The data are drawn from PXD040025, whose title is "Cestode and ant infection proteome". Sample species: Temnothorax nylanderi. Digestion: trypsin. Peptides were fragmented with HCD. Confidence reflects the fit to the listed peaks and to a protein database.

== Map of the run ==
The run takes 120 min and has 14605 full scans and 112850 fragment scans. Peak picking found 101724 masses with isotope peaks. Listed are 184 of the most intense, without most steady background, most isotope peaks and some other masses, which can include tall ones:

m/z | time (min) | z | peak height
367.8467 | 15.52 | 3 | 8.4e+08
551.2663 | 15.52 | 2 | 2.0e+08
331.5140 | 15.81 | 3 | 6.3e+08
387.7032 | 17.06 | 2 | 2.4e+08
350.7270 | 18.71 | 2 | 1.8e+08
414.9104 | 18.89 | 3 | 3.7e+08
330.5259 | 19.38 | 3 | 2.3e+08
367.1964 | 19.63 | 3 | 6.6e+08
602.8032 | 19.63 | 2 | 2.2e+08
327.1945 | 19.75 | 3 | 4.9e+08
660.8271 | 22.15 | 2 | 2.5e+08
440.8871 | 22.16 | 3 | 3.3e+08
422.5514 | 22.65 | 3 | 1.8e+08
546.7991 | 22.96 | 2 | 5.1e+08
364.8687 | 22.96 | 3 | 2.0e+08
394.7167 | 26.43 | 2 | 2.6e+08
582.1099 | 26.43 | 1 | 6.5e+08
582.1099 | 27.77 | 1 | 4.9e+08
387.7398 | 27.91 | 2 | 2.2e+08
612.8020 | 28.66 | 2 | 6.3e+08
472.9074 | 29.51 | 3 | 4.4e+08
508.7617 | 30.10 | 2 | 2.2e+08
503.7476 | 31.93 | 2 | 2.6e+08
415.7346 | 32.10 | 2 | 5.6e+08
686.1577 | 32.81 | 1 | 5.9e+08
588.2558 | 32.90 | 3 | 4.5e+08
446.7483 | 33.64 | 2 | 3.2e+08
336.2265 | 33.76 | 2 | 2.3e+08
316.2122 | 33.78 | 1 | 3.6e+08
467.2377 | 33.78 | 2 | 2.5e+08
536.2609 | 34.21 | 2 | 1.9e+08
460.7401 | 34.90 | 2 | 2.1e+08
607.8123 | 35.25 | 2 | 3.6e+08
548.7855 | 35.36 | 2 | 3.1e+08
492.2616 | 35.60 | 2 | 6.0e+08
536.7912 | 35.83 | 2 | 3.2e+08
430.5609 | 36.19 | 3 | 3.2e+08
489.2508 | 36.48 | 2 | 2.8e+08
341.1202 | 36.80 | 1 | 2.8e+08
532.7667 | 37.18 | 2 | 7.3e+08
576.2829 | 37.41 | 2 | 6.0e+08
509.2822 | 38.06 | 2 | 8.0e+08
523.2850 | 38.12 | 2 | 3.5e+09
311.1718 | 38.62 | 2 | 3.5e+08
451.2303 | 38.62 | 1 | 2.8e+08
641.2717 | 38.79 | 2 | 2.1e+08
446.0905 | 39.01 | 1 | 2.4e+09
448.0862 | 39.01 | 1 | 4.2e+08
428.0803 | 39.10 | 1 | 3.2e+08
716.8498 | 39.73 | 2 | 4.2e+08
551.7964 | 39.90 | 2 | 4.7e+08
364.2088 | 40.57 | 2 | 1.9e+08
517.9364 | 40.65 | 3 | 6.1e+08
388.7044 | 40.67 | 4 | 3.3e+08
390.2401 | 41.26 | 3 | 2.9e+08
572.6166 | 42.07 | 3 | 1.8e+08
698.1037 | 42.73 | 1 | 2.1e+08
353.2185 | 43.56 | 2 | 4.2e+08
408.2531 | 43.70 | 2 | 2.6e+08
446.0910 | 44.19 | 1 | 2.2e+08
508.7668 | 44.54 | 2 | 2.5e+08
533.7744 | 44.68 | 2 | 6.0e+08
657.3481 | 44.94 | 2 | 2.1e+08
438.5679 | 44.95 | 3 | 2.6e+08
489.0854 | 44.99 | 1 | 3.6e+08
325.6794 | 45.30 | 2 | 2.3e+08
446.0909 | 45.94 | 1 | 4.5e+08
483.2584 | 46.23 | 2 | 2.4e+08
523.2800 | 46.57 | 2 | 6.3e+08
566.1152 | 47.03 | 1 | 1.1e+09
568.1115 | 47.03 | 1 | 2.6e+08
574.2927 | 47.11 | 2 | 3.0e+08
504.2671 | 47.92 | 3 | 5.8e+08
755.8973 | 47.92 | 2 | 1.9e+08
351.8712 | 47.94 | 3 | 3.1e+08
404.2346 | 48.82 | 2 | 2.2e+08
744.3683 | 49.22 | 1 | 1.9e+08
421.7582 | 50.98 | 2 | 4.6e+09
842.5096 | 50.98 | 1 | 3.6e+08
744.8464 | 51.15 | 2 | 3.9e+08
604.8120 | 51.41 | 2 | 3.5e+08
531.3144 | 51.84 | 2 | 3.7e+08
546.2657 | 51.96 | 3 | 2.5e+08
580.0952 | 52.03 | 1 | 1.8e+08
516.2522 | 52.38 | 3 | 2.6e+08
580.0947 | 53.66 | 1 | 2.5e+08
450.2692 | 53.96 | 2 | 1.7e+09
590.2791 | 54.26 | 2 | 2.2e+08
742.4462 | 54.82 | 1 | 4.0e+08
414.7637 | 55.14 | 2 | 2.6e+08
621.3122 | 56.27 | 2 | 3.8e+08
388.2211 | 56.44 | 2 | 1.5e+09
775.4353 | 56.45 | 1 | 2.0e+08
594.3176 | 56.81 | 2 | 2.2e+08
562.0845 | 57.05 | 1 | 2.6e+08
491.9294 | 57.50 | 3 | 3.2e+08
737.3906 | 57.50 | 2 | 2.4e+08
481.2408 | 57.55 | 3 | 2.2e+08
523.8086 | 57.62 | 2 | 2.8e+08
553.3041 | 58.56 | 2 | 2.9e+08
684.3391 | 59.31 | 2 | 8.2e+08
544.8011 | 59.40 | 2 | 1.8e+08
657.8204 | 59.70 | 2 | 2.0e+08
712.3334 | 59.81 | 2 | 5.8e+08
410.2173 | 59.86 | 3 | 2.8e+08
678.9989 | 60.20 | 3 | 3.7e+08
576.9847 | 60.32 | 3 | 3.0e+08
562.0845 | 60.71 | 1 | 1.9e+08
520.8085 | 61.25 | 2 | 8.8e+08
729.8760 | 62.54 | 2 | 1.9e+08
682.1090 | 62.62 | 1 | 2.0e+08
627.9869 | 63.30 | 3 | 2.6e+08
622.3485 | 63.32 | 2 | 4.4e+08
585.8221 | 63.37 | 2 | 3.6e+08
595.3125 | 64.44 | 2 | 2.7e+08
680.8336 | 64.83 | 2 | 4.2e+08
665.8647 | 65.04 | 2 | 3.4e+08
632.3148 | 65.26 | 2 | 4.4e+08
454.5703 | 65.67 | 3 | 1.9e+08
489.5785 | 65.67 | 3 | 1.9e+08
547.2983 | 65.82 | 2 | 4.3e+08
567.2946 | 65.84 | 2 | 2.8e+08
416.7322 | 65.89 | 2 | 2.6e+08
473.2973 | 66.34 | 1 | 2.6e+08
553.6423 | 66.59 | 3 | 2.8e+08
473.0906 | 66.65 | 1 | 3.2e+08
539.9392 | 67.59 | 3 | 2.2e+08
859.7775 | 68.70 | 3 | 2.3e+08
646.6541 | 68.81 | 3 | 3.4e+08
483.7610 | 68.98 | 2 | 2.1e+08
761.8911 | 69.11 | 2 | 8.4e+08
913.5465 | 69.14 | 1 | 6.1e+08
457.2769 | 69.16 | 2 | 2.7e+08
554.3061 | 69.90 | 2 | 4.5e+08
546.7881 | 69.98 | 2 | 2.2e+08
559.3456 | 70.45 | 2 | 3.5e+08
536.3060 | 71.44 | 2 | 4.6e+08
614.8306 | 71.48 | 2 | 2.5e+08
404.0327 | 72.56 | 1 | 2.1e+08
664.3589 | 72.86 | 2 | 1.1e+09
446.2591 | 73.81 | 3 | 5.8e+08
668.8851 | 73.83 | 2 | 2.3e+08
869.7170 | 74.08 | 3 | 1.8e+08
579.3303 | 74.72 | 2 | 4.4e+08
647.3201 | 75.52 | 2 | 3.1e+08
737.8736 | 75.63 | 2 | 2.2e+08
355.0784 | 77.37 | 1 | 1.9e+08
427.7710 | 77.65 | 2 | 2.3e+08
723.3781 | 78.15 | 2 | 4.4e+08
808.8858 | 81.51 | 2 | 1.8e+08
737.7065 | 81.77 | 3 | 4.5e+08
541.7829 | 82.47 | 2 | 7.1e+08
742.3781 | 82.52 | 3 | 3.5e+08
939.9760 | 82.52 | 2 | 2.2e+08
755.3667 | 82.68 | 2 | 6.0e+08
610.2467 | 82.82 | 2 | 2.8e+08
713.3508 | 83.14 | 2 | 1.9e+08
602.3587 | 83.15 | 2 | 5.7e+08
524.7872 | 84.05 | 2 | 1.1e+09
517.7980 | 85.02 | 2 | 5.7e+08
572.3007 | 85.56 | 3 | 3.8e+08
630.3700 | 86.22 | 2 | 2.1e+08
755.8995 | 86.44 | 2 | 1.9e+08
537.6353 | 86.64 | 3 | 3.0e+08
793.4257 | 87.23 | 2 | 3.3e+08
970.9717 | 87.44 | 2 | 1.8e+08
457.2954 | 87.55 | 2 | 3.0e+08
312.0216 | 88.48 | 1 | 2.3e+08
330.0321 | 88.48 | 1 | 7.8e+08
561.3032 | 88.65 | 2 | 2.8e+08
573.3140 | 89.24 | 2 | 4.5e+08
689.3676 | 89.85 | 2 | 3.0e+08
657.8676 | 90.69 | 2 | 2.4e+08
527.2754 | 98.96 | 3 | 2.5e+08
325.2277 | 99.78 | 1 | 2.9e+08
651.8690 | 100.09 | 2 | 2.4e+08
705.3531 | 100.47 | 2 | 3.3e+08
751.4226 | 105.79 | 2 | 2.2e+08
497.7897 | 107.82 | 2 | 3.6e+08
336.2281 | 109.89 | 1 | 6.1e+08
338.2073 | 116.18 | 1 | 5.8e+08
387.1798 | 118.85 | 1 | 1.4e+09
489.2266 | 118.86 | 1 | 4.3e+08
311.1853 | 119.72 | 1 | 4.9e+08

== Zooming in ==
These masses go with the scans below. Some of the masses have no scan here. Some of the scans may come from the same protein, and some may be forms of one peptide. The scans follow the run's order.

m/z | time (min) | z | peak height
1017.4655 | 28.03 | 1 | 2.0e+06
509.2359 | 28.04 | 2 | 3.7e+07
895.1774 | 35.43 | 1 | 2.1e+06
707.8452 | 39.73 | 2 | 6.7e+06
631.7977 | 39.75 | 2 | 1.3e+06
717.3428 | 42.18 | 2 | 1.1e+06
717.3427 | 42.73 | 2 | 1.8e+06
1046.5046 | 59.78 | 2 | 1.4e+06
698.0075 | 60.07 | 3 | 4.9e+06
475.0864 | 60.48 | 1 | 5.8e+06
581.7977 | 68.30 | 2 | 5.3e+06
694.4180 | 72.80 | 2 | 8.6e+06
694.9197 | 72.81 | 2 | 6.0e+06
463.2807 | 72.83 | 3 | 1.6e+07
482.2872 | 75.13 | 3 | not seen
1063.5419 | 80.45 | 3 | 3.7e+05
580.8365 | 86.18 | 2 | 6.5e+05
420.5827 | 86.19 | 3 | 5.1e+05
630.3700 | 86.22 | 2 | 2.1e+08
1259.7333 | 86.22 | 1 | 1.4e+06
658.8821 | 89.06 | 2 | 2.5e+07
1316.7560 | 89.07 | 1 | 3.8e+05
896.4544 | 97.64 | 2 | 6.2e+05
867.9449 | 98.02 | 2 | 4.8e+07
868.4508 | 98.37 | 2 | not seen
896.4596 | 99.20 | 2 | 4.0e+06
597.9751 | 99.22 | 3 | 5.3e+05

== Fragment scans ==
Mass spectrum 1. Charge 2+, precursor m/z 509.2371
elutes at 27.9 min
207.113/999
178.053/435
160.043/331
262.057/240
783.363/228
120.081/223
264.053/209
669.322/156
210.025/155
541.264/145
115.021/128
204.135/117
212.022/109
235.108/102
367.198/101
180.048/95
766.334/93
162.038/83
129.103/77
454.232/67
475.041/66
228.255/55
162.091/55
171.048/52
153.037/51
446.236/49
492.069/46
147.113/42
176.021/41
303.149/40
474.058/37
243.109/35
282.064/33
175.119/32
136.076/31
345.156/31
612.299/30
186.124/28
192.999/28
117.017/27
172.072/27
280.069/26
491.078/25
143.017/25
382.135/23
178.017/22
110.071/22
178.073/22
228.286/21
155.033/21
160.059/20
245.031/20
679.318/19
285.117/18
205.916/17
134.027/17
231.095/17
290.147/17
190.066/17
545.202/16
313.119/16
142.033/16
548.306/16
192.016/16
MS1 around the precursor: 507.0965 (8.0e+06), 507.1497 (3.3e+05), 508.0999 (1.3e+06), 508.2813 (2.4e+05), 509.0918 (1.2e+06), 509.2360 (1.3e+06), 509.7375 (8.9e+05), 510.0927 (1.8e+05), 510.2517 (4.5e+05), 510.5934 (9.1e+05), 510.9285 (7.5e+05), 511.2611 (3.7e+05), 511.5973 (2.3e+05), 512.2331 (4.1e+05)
Possible identities:
  SFNGASSYGK	0.99
Source protein: Apolipophorins (DBV15_00558, A0A4S2KSG0, Temnothorax longispinosus)
What each peak is: 207.113 (a2), 783.363 (y8), 120.081 (Imm-F), 669.322 (y7), 541.264 (y5), 204.135 (y2), 235.108 (b2), 367.198 (y3), 766.334 (y8-NH3), 129.103 (y1-H2O), 454.232 (y4), 147.113 (y1), 243.109 (int NGA), 136.076 (Imm-Y), 612.299 (y6), 186.124 (y2-H2O), 172.072 (int NG)

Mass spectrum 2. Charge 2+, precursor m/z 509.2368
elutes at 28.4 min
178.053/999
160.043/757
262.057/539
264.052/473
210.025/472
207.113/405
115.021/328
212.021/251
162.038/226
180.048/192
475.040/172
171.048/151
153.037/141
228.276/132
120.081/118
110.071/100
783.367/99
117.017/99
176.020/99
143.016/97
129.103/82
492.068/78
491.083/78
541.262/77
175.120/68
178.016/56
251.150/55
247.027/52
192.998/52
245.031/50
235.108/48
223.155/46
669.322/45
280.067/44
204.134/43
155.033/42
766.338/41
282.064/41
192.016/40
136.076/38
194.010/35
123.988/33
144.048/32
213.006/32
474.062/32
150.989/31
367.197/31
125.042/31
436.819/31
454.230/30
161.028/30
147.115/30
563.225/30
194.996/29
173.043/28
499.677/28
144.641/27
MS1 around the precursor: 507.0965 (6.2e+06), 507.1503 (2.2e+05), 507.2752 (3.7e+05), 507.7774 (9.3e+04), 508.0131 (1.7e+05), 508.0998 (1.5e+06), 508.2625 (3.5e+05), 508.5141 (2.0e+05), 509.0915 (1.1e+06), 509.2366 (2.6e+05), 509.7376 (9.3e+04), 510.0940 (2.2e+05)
The same precursor as scan 1. The peaks in common include scan 1's b2, y1, y2, y3, y4, y5, y7 and y8.
Possible identities:
  SFNGASSYGK	0.90
Source protein: Apolipophorins (DBV15_00558, A0A4S2KSG0, Temnothorax longispinosus)
What each peak is: 207.113 (a2), 120.081 (Imm-F), 783.367 (y8), 129.103 (y1-H2O), 541.262 (y5), 235.108 (b2), 669.322 (y7), 204.134 (y2), 766.338 (y8-NH3), 136.076 (Imm-Y), 367.197 (y3), 454.230 (y4), 147.115 (y1)

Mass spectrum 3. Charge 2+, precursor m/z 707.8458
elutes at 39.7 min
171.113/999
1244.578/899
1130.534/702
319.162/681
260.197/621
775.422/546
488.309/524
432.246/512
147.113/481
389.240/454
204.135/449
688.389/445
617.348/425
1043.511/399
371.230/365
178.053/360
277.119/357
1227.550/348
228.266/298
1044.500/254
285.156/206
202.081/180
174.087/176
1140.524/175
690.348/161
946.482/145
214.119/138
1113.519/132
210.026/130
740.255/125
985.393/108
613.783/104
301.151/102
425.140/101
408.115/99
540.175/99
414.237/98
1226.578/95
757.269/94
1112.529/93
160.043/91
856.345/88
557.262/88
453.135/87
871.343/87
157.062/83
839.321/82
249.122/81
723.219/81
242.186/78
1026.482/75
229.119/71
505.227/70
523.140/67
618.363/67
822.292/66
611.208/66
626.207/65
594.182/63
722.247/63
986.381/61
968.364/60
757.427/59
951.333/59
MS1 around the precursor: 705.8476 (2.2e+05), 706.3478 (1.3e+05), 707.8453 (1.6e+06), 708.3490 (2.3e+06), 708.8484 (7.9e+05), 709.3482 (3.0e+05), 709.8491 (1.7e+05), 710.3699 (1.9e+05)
Possible identities:
  AVNSD[Dehydrated]GNSAEVELK	0.85
Source protein: Apolipophorins (DBV15_00558, A0A4S2KSG0, Temnothorax longispinosus)
What each peak is: 171.113 (b2), 1244.578 (y12), 1130.534 (y11), 260.197 (y2), 775.422 (y7), 488.309 (y4), 147.113 (y1), 389.240 (y3), 688.389 (y6), 617.348 (y5), 1043.511 (y10), 371.230 (y3-H2O), 1227.550 (y12-NH3), 285.156 (b3), 202.081 (int NS), 174.087 (int NS-CO), 946.482 (y9), 214.119 (int VN), 613.783 (y12-H2O^2), 301.151 (int VNS), 1112.529 (y11-H2O), 557.262 (y11-NH3^2), 242.186 (y2-H2O), 1026.482 (y10-NH3), 229.119 (int EV)

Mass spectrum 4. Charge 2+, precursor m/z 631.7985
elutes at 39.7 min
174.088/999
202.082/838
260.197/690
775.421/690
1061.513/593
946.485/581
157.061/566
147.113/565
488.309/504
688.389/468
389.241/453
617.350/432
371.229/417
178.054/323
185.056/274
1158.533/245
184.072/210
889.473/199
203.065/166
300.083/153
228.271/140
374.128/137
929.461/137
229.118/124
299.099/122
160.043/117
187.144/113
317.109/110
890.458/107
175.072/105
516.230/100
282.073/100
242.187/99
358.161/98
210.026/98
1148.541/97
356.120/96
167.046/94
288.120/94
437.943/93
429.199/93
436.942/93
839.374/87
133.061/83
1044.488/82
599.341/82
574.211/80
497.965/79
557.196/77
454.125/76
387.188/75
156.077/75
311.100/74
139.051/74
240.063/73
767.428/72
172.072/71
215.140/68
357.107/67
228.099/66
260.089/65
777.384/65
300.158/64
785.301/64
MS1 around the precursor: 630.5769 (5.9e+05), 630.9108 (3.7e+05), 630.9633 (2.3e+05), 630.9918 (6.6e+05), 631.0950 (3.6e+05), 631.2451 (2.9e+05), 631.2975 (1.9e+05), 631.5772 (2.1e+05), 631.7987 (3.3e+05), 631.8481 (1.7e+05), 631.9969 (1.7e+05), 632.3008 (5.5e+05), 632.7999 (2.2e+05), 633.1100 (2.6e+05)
Compared with scan 3, this peptide measures about 152.09 Da lighter. The two peak together, so the shorter may have broken off the longer in the ion source. Recurring here: that scan's y1, y2, y3, y4, y5, y6, y7 and y9.
Possible identities:
  NSDGNSAEVELK	0.99
Source protein: Apolipophorins (DBV15_00558, A0A4S2KSG0, Temnothorax longispinosus)
What each peak is: 174.088 (a2), 202.082 (b2), 260.197 (y2), 775.421 (y7), 1061.513 (y10), 946.485 (y9), 147.113 (y1), 488.309 (y4), 688.389 (y6), 389.241 (y3), 617.350 (y5), 371.229 (y3-H2O), 185.056 (b2-NH3), 184.072 (b2-H2O), 203.065 (int SD), 300.083 (b3-NH3), 374.128 (b4), 929.461 (y9-NH3), 229.118 (int EV), 299.099 (b3-H2O), 317.109 (b3), 175.072 (int SD-CO), 242.187 (y2-H2O), 358.161 (int EVE), 1148.541 (y11), 356.120 (b4-H2O), 288.120 (int SAE), 429.199 (int AEVE), 1044.488 (y10-NH3), 599.341 (y5-H2O), 557.196 (b6-H2O), 387.188 (int SAEV), 172.072 (int GN), 357.107 (b4-NH3), 260.089 (int SDG), 300.158 (int AEV)

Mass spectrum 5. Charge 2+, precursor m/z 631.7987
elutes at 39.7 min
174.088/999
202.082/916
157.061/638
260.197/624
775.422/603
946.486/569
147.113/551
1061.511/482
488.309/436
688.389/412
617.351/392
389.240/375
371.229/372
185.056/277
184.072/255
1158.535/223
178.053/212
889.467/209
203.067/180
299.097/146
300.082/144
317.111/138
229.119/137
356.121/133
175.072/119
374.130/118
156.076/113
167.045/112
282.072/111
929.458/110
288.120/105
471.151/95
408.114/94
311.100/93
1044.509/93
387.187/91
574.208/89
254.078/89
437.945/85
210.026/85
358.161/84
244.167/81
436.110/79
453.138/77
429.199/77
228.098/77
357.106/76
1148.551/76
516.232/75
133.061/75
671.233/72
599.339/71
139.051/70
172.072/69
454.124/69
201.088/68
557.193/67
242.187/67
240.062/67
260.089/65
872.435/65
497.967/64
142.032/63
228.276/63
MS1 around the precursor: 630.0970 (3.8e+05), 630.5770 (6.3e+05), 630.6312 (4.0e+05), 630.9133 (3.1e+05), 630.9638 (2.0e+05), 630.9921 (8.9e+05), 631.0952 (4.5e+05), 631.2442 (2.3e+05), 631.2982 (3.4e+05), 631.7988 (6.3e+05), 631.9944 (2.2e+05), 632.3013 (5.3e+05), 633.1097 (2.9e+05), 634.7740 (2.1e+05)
Same precursor as scan 4 and at about the same time. The peaks in common include scan 4's y3, y4, y5, y6, y7, y9, y10 and y11.
Possible identities:
  NSDGNSAEVELK	0.99
Source protein: Apolipophorins (DBV15_00558, A0A4S2KSG0, Temnothorax longispinosus)
What each peak is: 174.088 (a2), 202.082 (b2), 260.197 (y2), 775.422 (y7), 946.486 (y9), 147.113 (y1), 1061.511 (y10), 488.309 (y4), 688.389 (y6), 617.351 (y5), 389.240 (y3), 371.229 (y3-H2O), 185.056 (b2-NH3), 184.072 (b2-H2O), 889.467 (y8), 203.067 (int SD), 299.097 (b3-H2O), 300.082 (b3-NH3), 317.111 (b3), 229.119 (int EV), 356.121 (b4-H2O), 175.072 (int SD-CO), 374.130 (b4), 929.458 (y9-NH3), 288.120 (int SAE), 471.151 (b5-NH3), 387.187 (int SAEV), 358.161 (int EVE), 429.199 (int AEVE), 357.106 (b4-NH3), 1148.551 (y11), 599.339 (y5-H2O), 172.072 (int GN), 201.088 (int AE), 557.193 (b6-H2O), 242.187 (y2-H2O), 260.089 (int SDG), 872.435 (y8-NH3)

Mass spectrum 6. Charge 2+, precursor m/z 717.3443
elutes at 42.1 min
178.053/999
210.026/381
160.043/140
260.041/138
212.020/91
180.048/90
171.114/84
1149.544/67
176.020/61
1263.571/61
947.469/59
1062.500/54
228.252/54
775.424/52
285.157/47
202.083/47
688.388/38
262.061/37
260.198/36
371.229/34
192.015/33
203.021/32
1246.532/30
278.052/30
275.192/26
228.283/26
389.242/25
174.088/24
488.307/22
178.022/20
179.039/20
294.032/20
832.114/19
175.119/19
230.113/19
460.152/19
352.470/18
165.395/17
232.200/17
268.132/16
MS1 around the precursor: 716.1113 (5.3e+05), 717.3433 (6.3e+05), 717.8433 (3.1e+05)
Relative to scan 3, this peptide measures about 19.00 Da heavier. Recurring here: scan 3's b2, b3, y2, y3, y4, y6 and y7. Moved by the same mass: scan 3's y10 to 1062.500, y11 to 1149.544, y12 to 1263.571.
Possible identities:
  AVNSDGN[Deamidated]SAEVELK	0.95
Source protein: Apolipophorins (DBV15_00558, A0A4S2KSG0, Temnothorax longispinosus)
What each peak is: 171.114 (b2), 1149.544 (y11), 1263.571 (y12), 947.469 (y9), 1062.500 (y10), 775.424 (y7), 285.157 (b3), 688.388 (y6), 260.198 (y2), 371.229 (y3-H2O), 1246.532 (y12-NH3), 389.242 (y3), 488.307 (y4), 268.132 (b3-NH3)

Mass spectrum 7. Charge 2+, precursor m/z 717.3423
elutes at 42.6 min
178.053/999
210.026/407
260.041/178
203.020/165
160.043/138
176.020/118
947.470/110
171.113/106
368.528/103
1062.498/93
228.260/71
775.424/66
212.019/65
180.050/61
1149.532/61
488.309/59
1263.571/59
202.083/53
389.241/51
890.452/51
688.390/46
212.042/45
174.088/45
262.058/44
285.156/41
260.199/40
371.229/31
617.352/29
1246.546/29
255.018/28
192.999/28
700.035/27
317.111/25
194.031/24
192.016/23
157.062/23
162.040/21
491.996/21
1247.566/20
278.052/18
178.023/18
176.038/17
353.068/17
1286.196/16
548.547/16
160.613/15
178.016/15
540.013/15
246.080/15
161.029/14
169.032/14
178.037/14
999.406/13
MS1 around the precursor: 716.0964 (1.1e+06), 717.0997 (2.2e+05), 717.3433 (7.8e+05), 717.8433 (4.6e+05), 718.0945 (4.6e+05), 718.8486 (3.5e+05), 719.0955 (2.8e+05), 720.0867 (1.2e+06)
Same precursor as scan 6. Shared peaks include that scan's y3, y4, y6, y7, y9, y10, y11 and y12.
Possible identities:
  AVNSDGN[Deamidated]SAEVELK	0.99
Source protein: Apolipophorins (DBV15_00558, A0A4S2KSG0, Temnothorax longispinosus)
What each peak is: 947.470 (y9), 171.113 (b2), 1062.498 (y10), 775.424 (y7), 1149.532 (y11), 488.309 (y4), 1263.571 (y12), 389.241 (y3), 890.452 (y8), 688.390 (y6), 285.156 (b3), 260.199 (y2), 371.229 (y3-H2O), 617.352 (y5), 1246.546 (y12-NH3), 317.111 (int NSD)

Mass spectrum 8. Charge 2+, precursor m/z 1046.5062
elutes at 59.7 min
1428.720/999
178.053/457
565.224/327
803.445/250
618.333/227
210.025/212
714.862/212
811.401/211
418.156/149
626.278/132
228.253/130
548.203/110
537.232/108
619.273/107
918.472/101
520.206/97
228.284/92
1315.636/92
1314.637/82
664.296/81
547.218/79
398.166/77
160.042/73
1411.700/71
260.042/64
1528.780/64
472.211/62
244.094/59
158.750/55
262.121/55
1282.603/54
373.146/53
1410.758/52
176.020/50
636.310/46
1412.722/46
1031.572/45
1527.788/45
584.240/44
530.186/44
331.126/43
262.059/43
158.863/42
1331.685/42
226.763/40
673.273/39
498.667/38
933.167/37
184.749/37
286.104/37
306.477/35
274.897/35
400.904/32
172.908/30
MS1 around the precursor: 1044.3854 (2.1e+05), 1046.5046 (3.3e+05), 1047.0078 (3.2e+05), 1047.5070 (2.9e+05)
Possible identities:
  SSENFVPGNEIDK[Carbamidomethyl]PC[Carbamidomethyl]TIK	0.40
Source protein: Apolipophorins (DBV15_00558, A0A4S2KSG0, Temnothorax longispinosus), if the peptide is right
What each peak is: 1428.720 (y12), 565.224 (b5), 803.445 (y6), 618.333 (y5), 714.862 (y12^2), 418.156 (b4), 626.278 (int PGNEID), 548.203 (b5-NH3), 537.232 (a5), 918.472 (y7), 1315.636 (y11-NH3 M+1), 1314.637 (y11-NH3), 664.296 (b6), 547.218 (b5-H2O), 398.166 (int PGNE), 1411.700 (y12-NH3), 1528.780 (y13 M+1), 244.094 (int EN), 262.121 (int NF), 1031.572 (y8), 1527.788 (y13), 331.126 (int SEN), 1331.685 (y11), 286.104 (b3-H2O)

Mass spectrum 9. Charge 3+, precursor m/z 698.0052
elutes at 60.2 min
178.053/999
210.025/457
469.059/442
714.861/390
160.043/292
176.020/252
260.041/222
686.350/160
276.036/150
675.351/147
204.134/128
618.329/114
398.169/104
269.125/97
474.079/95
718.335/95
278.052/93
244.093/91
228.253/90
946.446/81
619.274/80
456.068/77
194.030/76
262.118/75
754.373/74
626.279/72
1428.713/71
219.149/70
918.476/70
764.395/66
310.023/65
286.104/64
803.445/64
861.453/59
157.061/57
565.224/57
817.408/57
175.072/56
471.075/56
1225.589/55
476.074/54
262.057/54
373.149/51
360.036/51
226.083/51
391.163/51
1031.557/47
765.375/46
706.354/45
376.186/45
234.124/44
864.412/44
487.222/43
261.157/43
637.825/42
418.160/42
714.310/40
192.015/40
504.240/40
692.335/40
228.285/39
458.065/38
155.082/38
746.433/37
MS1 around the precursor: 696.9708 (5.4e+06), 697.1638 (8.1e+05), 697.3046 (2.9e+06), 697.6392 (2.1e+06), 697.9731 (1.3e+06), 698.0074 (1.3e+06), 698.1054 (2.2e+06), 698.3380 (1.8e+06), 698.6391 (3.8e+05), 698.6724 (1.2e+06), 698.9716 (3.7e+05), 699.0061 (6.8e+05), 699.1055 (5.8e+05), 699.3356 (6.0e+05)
Possible identities:
  SSENFVPGNEIDKPC[Carbamidomethyl]TIK[Carbamidomethyl]	0.70
Source protein: Apolipophorins (DBV15_00558, A0A4S2KSG0, Temnothorax longispinosus), if the peptide is right
What each peak is: 714.861 (y12^2), 675.351 (y5), 204.134 (y1), 398.169 (int PGNE), 269.125 (int PGN), 626.279 (int PGNEID), 1428.713 (y12), 918.476 (y7), 764.395 (y13^2), 286.104 (b3-H2O), 803.445 (y6), 157.061 (b2-H2O), 565.224 (b5), 175.072 (b2), 373.149 (int ENF-H2O), 391.163 (int ENF), 1031.557 (y8), 706.354 (y12-NH3^2), 637.825 (y10^2), 418.160 (b4), 692.335 (p-NH3^3)

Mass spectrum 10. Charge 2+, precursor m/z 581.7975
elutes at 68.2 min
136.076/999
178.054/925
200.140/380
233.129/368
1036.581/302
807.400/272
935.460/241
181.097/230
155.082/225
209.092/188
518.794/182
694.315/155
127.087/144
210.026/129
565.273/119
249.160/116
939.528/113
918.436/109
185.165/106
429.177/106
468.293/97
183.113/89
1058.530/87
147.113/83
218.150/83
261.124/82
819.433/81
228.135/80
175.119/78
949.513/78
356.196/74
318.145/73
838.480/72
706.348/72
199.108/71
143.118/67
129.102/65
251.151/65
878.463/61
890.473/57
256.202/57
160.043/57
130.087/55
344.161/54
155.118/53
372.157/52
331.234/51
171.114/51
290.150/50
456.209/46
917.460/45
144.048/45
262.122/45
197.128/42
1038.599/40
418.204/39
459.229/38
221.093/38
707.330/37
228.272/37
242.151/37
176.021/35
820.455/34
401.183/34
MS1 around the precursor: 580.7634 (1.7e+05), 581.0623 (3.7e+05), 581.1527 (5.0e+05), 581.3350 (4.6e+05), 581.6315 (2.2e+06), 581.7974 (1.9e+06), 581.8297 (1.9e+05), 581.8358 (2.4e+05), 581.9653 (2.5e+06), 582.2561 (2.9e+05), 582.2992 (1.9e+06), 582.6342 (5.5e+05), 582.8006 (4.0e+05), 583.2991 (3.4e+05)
Possible identities:
  NLQLEFNER	0.99
Source protein: Apolipophorins (DBV15_00558, A0A4S2KSG0, Temnothorax longispinosus)
What each peak is: 200.140 (a2), 807.400 (y6), 935.460 (y7), 694.315 (y5), 565.273 (y4), 918.436 (y7-NH3), 228.135 (b2), 175.119 (y1), 356.196 (b3), 418.204 (y3), 459.229 (y7-H2O^2), 401.183 (y3-NH3)

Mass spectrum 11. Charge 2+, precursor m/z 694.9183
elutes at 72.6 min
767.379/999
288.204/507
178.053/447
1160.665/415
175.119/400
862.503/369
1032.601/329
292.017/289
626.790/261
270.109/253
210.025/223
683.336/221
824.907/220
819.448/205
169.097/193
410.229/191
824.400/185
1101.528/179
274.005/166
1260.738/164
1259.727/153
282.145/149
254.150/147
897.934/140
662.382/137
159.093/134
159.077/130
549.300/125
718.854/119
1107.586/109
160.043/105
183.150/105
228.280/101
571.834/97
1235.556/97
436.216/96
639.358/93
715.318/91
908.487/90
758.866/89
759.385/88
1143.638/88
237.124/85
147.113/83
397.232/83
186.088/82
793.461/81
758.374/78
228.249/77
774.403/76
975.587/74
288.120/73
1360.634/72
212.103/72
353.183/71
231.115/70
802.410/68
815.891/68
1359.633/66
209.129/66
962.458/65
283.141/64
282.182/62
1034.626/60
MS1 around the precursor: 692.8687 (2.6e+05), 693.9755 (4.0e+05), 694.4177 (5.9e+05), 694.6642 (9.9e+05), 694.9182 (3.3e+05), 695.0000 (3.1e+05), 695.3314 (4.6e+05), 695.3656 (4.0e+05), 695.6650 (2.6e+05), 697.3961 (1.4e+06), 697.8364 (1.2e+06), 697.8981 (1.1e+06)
Possible identities:
  KVQGISLILSSSR with an M+1 precursor	0.99
Source protein: Apolipophorins (DBV15_00558, A0A4S2KSG0, Temnothorax longispinosus)
What each peak is: 1160.665 (y11), 175.119 (y1), 862.503 (y8), 1032.601 (y10), 1260.738 (y12 M+1), 1259.727 (y12), 662.382 (y6), 549.300 (y5), 571.834 (y11-H2O^2), 436.216 (y4), 1143.638 (y11-NH3), 975.587 (y9)

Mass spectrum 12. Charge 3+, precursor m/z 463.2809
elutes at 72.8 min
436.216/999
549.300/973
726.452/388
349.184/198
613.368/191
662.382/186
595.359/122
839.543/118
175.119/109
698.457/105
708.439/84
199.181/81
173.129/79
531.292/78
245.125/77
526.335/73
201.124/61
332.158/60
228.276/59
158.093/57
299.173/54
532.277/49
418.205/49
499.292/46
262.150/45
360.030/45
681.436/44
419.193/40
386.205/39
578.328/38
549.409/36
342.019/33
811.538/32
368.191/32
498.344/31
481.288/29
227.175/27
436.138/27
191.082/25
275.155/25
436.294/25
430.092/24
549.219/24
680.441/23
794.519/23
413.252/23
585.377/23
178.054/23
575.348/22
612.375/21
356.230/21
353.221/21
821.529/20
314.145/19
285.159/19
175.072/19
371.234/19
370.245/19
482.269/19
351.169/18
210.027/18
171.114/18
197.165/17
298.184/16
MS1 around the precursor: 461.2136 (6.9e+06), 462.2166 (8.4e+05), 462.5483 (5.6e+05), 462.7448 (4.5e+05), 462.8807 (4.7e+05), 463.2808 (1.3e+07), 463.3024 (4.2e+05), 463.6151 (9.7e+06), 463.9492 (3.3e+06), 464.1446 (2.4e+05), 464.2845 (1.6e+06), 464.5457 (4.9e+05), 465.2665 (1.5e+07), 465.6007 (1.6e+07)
Possible identities:
  KVQGISLILSSSR	0.99
Source protein: Apolipophorins (DBV15_00558, A0A4S2KSG0, Temnothorax longispinosus)
What each peak is: 436.216 (y4), 549.300 (y5), 726.452 (b7), 349.184 (y3), 613.368 (b6), 662.382 (y6), 595.359 (b6-H2O), 839.543 (b8), 175.119 (y1), 698.457 (a7), 708.439 (b7-H2O), 199.181 (int LI-CO), 173.129 (int IS-CO), 531.292 (y5-H2O), 245.125 (y2-NH3), 526.335 (b5), 201.124 (int IS), 332.158 (y3-NH3), 158.093 (y1-NH3), 299.173 (int QGI), 532.277 (y5-NH3), 418.205 (y4-H2O), 262.150 (y2), 419.193 (y4-NH3), 386.205 (int QGIS), 811.538 (a8), 498.344 (a5), 227.175 (int LI), 275.155 (y5^2), 413.252 (b4), 585.377 (a6), 356.230 (b3), 821.529 (b8-H2O), 285.159 (int VQG), 175.072 (int SS), 171.114 (int GI), 298.184 (b6-H2O^2)

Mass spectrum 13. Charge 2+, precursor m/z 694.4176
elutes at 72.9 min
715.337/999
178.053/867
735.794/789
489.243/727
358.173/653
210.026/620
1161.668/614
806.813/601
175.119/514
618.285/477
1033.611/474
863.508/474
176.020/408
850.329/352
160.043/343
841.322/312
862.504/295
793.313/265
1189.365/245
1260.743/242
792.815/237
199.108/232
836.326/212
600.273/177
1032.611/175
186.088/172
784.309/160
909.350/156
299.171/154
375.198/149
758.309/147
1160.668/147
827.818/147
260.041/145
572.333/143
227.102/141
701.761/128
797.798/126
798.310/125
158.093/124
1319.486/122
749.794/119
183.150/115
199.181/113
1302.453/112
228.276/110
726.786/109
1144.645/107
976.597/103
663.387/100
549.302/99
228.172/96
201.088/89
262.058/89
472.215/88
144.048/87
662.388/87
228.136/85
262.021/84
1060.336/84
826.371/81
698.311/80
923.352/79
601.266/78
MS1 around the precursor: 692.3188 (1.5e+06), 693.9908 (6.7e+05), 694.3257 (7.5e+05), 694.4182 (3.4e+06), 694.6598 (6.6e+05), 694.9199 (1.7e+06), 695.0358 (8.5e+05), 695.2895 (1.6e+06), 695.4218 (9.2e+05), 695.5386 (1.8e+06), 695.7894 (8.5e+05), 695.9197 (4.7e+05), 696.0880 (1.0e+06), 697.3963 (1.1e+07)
Same neutral mass as scan 12, at another charge and at about the same time. Shared peaks include that scan's y1, y5 and y6.
Possible identities:
  KVQGISLILSSSR	0.90
Source protein: Apolipophorins (DBV15_00558, A0A4S2KSG0, Temnothorax longispinosus)
What each peak is: 175.119 (y1), 862.504 (y8), 1032.611 (y10), 1160.668 (y11), 158.093 (y1-NH3), 549.302 (y5), 228.172 (b2), 662.388 (y6)

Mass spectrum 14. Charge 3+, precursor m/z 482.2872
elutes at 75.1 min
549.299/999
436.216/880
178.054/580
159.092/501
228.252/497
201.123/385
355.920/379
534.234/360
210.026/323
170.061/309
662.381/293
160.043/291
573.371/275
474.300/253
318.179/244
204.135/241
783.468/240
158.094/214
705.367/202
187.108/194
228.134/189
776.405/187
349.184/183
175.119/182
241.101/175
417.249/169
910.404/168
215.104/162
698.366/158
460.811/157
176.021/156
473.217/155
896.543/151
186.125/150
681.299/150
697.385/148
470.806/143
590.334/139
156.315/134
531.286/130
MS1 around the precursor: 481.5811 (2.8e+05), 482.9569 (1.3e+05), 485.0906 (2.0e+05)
Compared with scan 12, this peptide measures about 57.02 Da heavier. Recurring here: that scan's y1, y3, y4, y5 and y6. Moved by the same mass: scan 12's b7 to 783.468, b8 to 896.543.
Possible identities:
  [Carbamidomethyl]-KVQGISLILSSSR	0.60
  K[Carbamidomethyl]VQGISLILSSSR	0.20
Positional isomers that this scan does not fully resolve.
Source protein: Apolipophorins (DBV15_00558, A0A4S2KSG0, Temnothorax longispinosus)
What each peak is under the best match: 549.299 (y5), 436.216 (y4), 662.381 (y6), 783.468 (b7), 158.094 (y1-NH3), 349.184 (y3), 175.119 (y1), 896.543 (b8), 186.125 (b1), 531.286 (y5-H2O)

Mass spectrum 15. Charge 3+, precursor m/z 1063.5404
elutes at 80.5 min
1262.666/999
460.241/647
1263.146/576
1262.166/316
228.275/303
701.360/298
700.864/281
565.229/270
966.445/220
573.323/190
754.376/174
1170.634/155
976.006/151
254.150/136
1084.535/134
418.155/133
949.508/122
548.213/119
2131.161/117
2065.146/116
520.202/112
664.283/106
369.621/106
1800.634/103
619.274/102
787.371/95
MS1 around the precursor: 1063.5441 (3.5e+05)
Possible identities:
  SSENFVPGNEIDKPC[Carbamidomethyl]TIKGNAELILPSEK with an M+2 precursor	0.80
  SSENFVPGN[Deamidated]EIDKPC[Carbamidomethyl]TIKGNAELILPSEK with an M+1 precursor	0.10
The 1 Da shift has two readings: isotope or deamidation.
Source protein: Apolipophorins (DBV15_00558, A0A4S2KSG0, Temnothorax longispinosus)
What each peak is under the best match: 1262.666 (y23^2 M+1), 460.241 (y4), 1262.166 (y23^2), 565.229 (b5), 573.323 (y5), 1170.634 (y11), 254.150 (int VPG), 418.155 (b4), 949.508 (y17^2), 664.283 (b6)

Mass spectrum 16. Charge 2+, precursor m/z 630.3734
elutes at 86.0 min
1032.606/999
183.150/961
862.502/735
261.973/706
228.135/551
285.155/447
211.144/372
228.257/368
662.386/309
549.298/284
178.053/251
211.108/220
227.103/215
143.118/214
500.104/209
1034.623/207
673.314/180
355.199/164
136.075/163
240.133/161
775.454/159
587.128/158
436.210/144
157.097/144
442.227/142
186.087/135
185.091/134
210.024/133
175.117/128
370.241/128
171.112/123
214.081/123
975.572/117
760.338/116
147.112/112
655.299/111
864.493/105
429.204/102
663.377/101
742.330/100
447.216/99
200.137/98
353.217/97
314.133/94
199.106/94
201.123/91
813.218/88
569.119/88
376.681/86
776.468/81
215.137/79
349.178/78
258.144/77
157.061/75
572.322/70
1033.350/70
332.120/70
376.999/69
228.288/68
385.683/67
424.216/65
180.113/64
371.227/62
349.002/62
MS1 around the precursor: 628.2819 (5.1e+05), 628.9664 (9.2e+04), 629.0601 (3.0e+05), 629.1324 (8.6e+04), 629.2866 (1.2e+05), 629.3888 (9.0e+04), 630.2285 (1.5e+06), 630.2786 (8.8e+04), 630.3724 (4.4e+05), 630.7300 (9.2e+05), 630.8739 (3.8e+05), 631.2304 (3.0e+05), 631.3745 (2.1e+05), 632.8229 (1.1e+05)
Relative to scan 13, the neutral mass is about 128.09 Da lighter. Recurring here: that scan's y1, y5, y6, y8 and y10.
Possible identities:
  VQGISLILSSSR	0.99
Source protein: Apolipophorins (DBV15_00558, A0A4S2KSG0, Temnothorax longispinosus)
What each peak is: 1032.606 (y10), 862.502 (y8), 228.135 (b2), 285.155 (b3), 662.386 (y6), 549.298 (y5), 211.108 (b2-NH3), 240.133 (int GIS-H2O), 775.454 (y7), 436.210 (y4), 175.117 (y1), 975.572 (y9), 200.137 (a2), 349.178 (y3), 258.144 (int GIS), 572.322 (y11-NH3^2), 371.227 (int GISL)

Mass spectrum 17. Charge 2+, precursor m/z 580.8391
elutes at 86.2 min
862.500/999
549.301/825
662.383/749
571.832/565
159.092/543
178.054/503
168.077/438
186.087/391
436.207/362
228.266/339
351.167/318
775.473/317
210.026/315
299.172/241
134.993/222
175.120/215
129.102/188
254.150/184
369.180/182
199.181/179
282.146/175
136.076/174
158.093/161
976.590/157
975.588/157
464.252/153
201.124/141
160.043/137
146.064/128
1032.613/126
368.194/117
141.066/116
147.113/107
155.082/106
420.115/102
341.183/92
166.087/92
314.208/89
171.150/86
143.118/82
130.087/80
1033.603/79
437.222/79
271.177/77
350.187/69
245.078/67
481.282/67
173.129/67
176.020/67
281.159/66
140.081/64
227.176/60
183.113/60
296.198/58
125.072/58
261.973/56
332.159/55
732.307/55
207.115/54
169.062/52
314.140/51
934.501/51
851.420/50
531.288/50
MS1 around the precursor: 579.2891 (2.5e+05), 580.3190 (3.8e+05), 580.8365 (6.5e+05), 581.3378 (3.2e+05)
Against scan 16, the neutral mass is about 99.07 Da lighter. The two peak together, so the shorter may have broken off the longer in the ion source. Recurring here: that scan's y1, y4, y5, y6, y7, y8, y9 and y10. Moved by the same mass: that scan's b3 to 186.087 (b2 here).
Possible identities:
  QGISLILSSSR	0.99
Source protein: Apolipophorins (DBV15_00558, A0A4S2KSG0, Temnothorax longispinosus)
What each peak is: 862.500 (y8), 549.301 (y5), 662.383 (y6), 571.832 (p-H2O^2), 168.077 (b2-H2O), 186.087 (b2), 436.207 (y4), 775.473 (y7), 299.172 (b3), 175.120 (y1), 369.180 (b4-NH3), 199.181 (int LI-CO), 282.146 (b3-NH3), 158.093 (a2), 976.590 (y9 M+1), 975.588 (y9), 201.124 (int IS), 1032.613 (y10), 368.194 (b4-H2O), 314.208 (int ISL), 271.177 (a3), 481.282 (b5-H2O), 173.129 (int IS-CO), 281.159 (b3-H2O), 227.176 (int LI), 183.113 (int IS-H2O), 296.198 (int ISL-H2O), 332.159 (y3-NH3), 169.062 (b2-NH3), 531.288 (y5-H2O)

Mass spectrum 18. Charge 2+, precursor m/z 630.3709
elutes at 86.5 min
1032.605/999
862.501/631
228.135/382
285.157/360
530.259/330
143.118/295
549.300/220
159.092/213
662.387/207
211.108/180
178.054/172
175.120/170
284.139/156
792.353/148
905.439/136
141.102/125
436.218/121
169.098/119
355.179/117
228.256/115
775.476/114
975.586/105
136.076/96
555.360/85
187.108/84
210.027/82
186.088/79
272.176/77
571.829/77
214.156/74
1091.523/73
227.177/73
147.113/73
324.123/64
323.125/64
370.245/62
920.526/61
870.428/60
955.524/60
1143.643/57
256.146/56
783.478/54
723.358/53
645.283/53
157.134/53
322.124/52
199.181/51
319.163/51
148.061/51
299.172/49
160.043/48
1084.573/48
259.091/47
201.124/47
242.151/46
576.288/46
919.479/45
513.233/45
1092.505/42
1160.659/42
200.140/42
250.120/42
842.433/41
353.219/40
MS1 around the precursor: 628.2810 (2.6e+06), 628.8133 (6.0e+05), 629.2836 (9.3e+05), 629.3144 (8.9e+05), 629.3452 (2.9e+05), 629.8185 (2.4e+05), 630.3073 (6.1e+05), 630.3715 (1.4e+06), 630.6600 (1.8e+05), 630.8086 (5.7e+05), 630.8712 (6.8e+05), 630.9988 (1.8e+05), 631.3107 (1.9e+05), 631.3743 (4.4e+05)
Same precursor as scan 16. The peaks in common include scan 16's b3, y1, y4, y5, y6, y8, y9 and y10.
Possible identities:
  VQGISLILSSSR	0.99
Source protein: Apolipophorins (DBV15_00558, A0A4S2KSG0, Temnothorax longispinosus)
What each peak is: 1032.605 (y10), 862.501 (y8), 228.135 (b2), 285.157 (b3), 549.300 (y5), 662.387 (y6), 211.108 (b2-NH3), 175.120 (y1), 436.218 (y4), 775.476 (y7), 975.586 (y9), 186.088 (int QG), 571.829 (y11-H2O^2), 227.177 (int LI), 1143.643 (y11-NH3), 199.181 (int LI-CO), 299.172 (int QGI), 201.124 (int IS), 1160.659 (y11), 200.140 (a2)

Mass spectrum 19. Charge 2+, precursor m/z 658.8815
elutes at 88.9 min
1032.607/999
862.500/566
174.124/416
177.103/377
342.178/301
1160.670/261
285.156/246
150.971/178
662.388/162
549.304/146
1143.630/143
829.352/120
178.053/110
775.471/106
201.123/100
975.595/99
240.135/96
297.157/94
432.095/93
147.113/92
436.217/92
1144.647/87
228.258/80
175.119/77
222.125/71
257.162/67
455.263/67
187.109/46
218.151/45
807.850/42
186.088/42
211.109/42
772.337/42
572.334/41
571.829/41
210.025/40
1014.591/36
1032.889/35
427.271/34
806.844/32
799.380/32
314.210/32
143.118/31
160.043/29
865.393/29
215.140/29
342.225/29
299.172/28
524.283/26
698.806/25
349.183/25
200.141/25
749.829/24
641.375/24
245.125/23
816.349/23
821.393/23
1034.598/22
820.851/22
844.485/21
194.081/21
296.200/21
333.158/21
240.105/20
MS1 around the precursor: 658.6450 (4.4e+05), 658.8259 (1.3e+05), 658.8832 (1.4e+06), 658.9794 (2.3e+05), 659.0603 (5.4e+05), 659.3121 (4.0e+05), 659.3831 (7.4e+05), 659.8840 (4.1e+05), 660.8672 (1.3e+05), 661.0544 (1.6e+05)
Relative to scan 16, the neutral mass is about 57.02 Da heavier. Recurring here: scan 16's y1, y3, y4, y5, y6, y7, y8 and y10. Shifted by that mass: scan 16's b2 to 285.156, b3 to 342.178.
Possible identities:
  [Carbamidomethyl]-VQGISLILSSSR	0.85
Source protein: Apolipophorins (DBV15_00558, A0A4S2KSG0, Temnothorax longispinosus)
What each peak is: 1032.607 (y10), 862.500 (y8), 342.178 (b3), 1160.670 (y11), 285.156 (b2), 662.388 (y6), 549.304 (y5), 1143.630 (y11-NH3), 775.471 (y7), 201.123 (int IS), 975.595 (y9), 436.217 (y4), 175.119 (y1), 257.162 (a2), 455.263 (b4), 186.088 (int QG), 572.334 (y11-H2O^2 M+1), 571.829 (y11-H2O^2), 1014.591 (y10-H2O), 427.271 (a4), 314.210 (int ISL), 299.172 (int QGI), 524.283 (b5-H2O), 349.183 (y3), 245.125 (y2-NH3), 844.485 (y8-H2O), 296.200 (int ISL-H2O)

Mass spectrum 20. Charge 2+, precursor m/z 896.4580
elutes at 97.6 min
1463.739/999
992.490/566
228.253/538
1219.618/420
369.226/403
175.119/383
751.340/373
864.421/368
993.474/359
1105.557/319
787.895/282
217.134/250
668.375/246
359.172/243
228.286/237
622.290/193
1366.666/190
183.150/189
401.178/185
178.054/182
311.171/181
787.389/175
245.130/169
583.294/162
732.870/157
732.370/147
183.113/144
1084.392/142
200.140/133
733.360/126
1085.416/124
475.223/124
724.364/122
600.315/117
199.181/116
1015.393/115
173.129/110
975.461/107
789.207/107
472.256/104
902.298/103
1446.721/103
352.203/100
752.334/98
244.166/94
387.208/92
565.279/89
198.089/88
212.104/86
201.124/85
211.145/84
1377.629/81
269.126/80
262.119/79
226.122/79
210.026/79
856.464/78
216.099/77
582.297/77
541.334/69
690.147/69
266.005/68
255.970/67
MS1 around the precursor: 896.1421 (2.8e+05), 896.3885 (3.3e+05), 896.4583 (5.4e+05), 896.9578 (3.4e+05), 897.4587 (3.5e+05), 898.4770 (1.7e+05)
Possible identities:
  LSQPFNLQLEFNE[Carbamidomethyl]R	0.65
  LSQPFNLQLE[Carbamidomethyl]FNER	0.05
Positional isomers that this scan does not fully resolve.
Source protein: Apolipophorins (DBV15_00558, A0A4S2KSG0, Temnothorax longispinosus), if the peptide is right
What each peak is under the best match: 1463.739 (y11), 992.490 (y7), 1219.618 (y9), 175.119 (y1), 751.340 (y5), 864.421 (y6), 1105.557 (y8), 787.895 (y12-NH3^2), 217.134 (int PF-CO), 359.172 (int PFN), 622.290 (y4), 1366.666 (y10), 311.171 (b3-H2O), 787.389 (y12-H2O^2), 245.130 (int PF), 732.870 (y11^2 M+1), 732.370 (y11^2), 183.113 (b2-H2O), 475.223 (y3), 600.315 (int PFNLQ), 173.129 (a2), 975.461 (y7-NH3), 472.256 (int PFNL), 1446.721 (y11-NH3), 198.089 (int SQ-H2O), 201.124 (b2), 262.119 (int FN), 216.099 (int SQ)

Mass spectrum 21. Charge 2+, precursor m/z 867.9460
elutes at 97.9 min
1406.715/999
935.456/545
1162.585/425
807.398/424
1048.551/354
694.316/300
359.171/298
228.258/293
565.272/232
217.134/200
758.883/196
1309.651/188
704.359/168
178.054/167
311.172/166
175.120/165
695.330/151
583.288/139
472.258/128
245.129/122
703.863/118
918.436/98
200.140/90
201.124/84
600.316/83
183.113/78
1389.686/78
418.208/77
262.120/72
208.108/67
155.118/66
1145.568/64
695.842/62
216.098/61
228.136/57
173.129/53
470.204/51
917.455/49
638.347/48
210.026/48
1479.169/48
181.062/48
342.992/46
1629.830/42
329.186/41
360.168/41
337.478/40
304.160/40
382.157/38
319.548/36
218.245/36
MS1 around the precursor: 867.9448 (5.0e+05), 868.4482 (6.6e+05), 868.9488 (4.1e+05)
Against scan 10, this peptide measures about 572.30 Da heavier. The peaks in common include scan 10's y1, y3, y4, y5, y6 and y7.
Possible identities:
  LSQPFNLQLEFNER	0.99
Source protein: Apolipophorins (DBV15_00558, A0A4S2KSG0, Temnothorax longispinosus)
What each peak is: 1406.715 (y11), 935.456 (y7), 1162.585 (y9), 807.398 (y6), 1048.551 (y8), 694.316 (y5), 359.171 (int PFN), 565.272 (y4), 217.134 (int PF-CO), 758.883 (y12-H2O^2), 1309.651 (y10), 704.359 (y11^2 M+1), 311.172 (b3-H2O), 175.120 (y1), 695.330 (y11-NH3^2), 472.258 (int PFNL), 245.129 (int PF), 703.863 (y11^2), 918.436 (y7-NH3), 200.140 (int NL-CO), 201.124 (b2), 600.316 (int PFNLQ), 183.113 (b2-H2O), 1389.686 (y11-NH3), 418.208 (y3), 262.120 (int FN), 1145.568 (y9-NH3), 216.098 (int SQ), 228.136 (int NL), 173.129 (a2), 917.455 (y7-H2O), 329.186 (b3), 304.160 (y2)

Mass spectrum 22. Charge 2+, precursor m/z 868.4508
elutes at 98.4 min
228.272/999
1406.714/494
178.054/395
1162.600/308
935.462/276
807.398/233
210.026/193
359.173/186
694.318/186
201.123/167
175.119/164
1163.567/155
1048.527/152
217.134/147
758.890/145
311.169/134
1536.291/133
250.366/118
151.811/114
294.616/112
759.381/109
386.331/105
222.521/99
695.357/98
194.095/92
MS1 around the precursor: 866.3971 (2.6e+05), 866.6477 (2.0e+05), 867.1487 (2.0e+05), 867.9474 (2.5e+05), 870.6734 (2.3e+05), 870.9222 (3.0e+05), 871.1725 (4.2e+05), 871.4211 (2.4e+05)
Possible identities:
  LSQPFNLQLEFNER with an M+1 precursor	0.99
Source protein: Apolipophorins (DBV15_00558, A0A4S2KSG0, Temnothorax longispinosus)
What each peak is: 1406.714 (y11), 1162.600 (y9), 935.462 (y7), 807.398 (y6), 359.173 (int PFN), 694.318 (y5), 201.123 (b2), 175.119 (y1), 1048.527 (y8), 758.890 (y12-H2O^2), 311.169 (b3-H2O), 759.381 (y12-NH3^2), 695.357 (y11-NH3^2)

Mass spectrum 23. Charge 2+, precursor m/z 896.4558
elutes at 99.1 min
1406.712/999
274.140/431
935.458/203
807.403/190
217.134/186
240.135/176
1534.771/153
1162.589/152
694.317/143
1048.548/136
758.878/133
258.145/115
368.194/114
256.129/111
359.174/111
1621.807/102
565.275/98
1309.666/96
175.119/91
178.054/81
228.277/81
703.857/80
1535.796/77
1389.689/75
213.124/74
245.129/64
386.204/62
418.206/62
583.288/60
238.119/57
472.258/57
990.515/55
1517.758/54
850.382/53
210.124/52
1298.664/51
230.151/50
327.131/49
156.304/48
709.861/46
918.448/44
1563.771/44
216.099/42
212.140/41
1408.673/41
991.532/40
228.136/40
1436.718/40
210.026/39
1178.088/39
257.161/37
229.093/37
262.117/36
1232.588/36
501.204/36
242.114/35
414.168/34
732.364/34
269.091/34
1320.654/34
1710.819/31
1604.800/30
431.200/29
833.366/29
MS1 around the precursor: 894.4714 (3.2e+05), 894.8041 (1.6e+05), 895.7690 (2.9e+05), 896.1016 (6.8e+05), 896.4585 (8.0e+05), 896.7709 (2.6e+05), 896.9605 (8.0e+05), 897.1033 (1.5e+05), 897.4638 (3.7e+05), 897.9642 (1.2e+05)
Relative to scan 21, the neutral mass is about 57.02 Da heavier. Recurring here: scan 21's y5, y6, y7, y8, y9, y10, y11 and y11^2. Moved by the same mass: that scan's b2 to 258.145, b3 to 386.204.
Possible identities:
  [Carbamidomethyl]-LSQPFNLQLEFNER	0.85
Source protein: Apolipophorins (DBV15_00558, A0A4S2KSG0, Temnothorax longispinosus)
What each peak is: 1406.712 (y11), 935.458 (y7), 807.403 (y6), 217.134 (int PF-CO), 240.135 (b2-H2O), 1534.771 (y12), 1162.589 (y9), 694.317 (y5), 1048.548 (y8), 758.878 (y12-H2O^2), 258.145 (b2), 368.194 (b3-H2O), 359.174 (int PFN), 1621.807 (y13), 565.275 (y4), 1309.666 (y10), 175.119 (y1), 703.857 (y11^2), 1389.689 (y11-NH3), 245.129 (int PF), 386.204 (b3), 418.206 (y3), 472.258 (int PFNL), 1517.758 (y12-NH3), 230.151 (a2), 216.099 (int SQ), 228.136 (int NL)

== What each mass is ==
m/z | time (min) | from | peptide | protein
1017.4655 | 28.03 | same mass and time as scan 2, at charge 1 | SFNGASSYGK | Apolipophorins (A0A4S2KSG0)
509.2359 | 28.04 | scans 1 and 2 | SFNGASSYGK | Apolipophorins (A0A4S2KSG0)
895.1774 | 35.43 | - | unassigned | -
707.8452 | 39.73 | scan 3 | AVNSD[Dehydrated]GNSAEVELK | Apolipophorins (A0A4S2KSG0)
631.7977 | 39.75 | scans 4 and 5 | NSDGNSAEVELK | Apolipophorins (A0A4S2KSG0)
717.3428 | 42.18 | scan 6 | AVNSDGN[Deamidated]SAEVELK | Apolipophorins (A0A4S2KSG0)
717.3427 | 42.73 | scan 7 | AVNSDGN[Deamidated]SAEVELK | Apolipophorins (A0A4S2KSG0)
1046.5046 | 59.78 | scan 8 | SSENFVPGNEIDK[Carbamidomethyl]PC[Carbamidomethyl]TIK (only a guess) | Apolipophorins (A0A4S2KSG0), if the peptide is right
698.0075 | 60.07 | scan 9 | SSENFVPGNEIDKPC[Carbamidomethyl]TIK[Carbamidomethyl] (uncertain) | Apolipophorins (A0A4S2KSG0), if the peptide is right
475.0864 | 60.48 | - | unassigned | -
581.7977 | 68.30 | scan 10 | NLQLEFNER | Apolipophorins (A0A4S2KSG0)
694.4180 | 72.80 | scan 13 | KVQGISLILSSSR | Apolipophorins (A0A4S2KSG0)
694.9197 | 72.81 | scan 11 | KVQGISLILSSSR with an M+1 precursor | Apolipophorins (A0A4S2KSG0)
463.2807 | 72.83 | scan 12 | KVQGISLILSSSR | Apolipophorins (A0A4S2KSG0)
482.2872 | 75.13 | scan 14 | [Carbamidomethyl]-KVQGISLILSSSR (site uncertain) | Apolipophorins (A0A4S2KSG0)
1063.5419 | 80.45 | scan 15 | SSENFVPGNEIDKPC[Carbamidomethyl]TIKGNAELILPSEK with an M+2 precursor (uncertain) | Apolipophorins (A0A4S2KSG0)
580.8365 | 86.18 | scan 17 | QGISLILSSSR | Apolipophorins (A0A4S2KSG0)
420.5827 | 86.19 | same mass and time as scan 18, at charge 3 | VQGISLILSSSR | Apolipophorins (A0A4S2KSG0)
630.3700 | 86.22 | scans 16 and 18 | VQGISLILSSSR | Apolipophorins (A0A4S2KSG0)
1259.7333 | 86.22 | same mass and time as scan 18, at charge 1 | VQGISLILSSSR | Apolipophorins (A0A4S2KSG0)
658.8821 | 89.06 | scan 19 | [Carbamidomethyl]-VQGISLILSSSR | Apolipophorins (A0A4S2KSG0)
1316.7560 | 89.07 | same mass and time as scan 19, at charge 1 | [Carbamidomethyl]-VQGISLILSSSR | Apolipophorins (A0A4S2KSG0)
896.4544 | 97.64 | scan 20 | LSQPFNLQLEFNE[Carbamidomethyl]R (uncertain) | Apolipophorins (A0A4S2KSG0), if the peptide is right
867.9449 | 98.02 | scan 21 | LSQPFNLQLEFNER | Apolipophorins (A0A4S2KSG0)
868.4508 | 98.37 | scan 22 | LSQPFNLQLEFNER with an M+1 precursor | Apolipophorins (A0A4S2KSG0)
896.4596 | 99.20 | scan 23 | [Carbamidomethyl]-LSQPFNLQLEFNER | Apolipophorins (A0A4S2KSG0)
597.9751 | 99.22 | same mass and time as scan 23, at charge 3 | [Carbamidomethyl]-LSQPFNLQLEFNER | Apolipophorins (A0A4S2KSG0)

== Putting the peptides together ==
- Scans 1, 2, 3, 4, 5, 6, 7, 10, 11, 12, 13, 14, 15, 16, 17, 18, 19, 21, 22 and 23: 9 peptides of Apolipophorins (DBV15_00558, A0A4S2KSG0, Temnothorax longispinosus). These scans cover residues 1665-1678, 1690-1716, 1722-1731 and 1737-1765 of its 3437 residues. Scans 8, 9 and 20 may belong here too.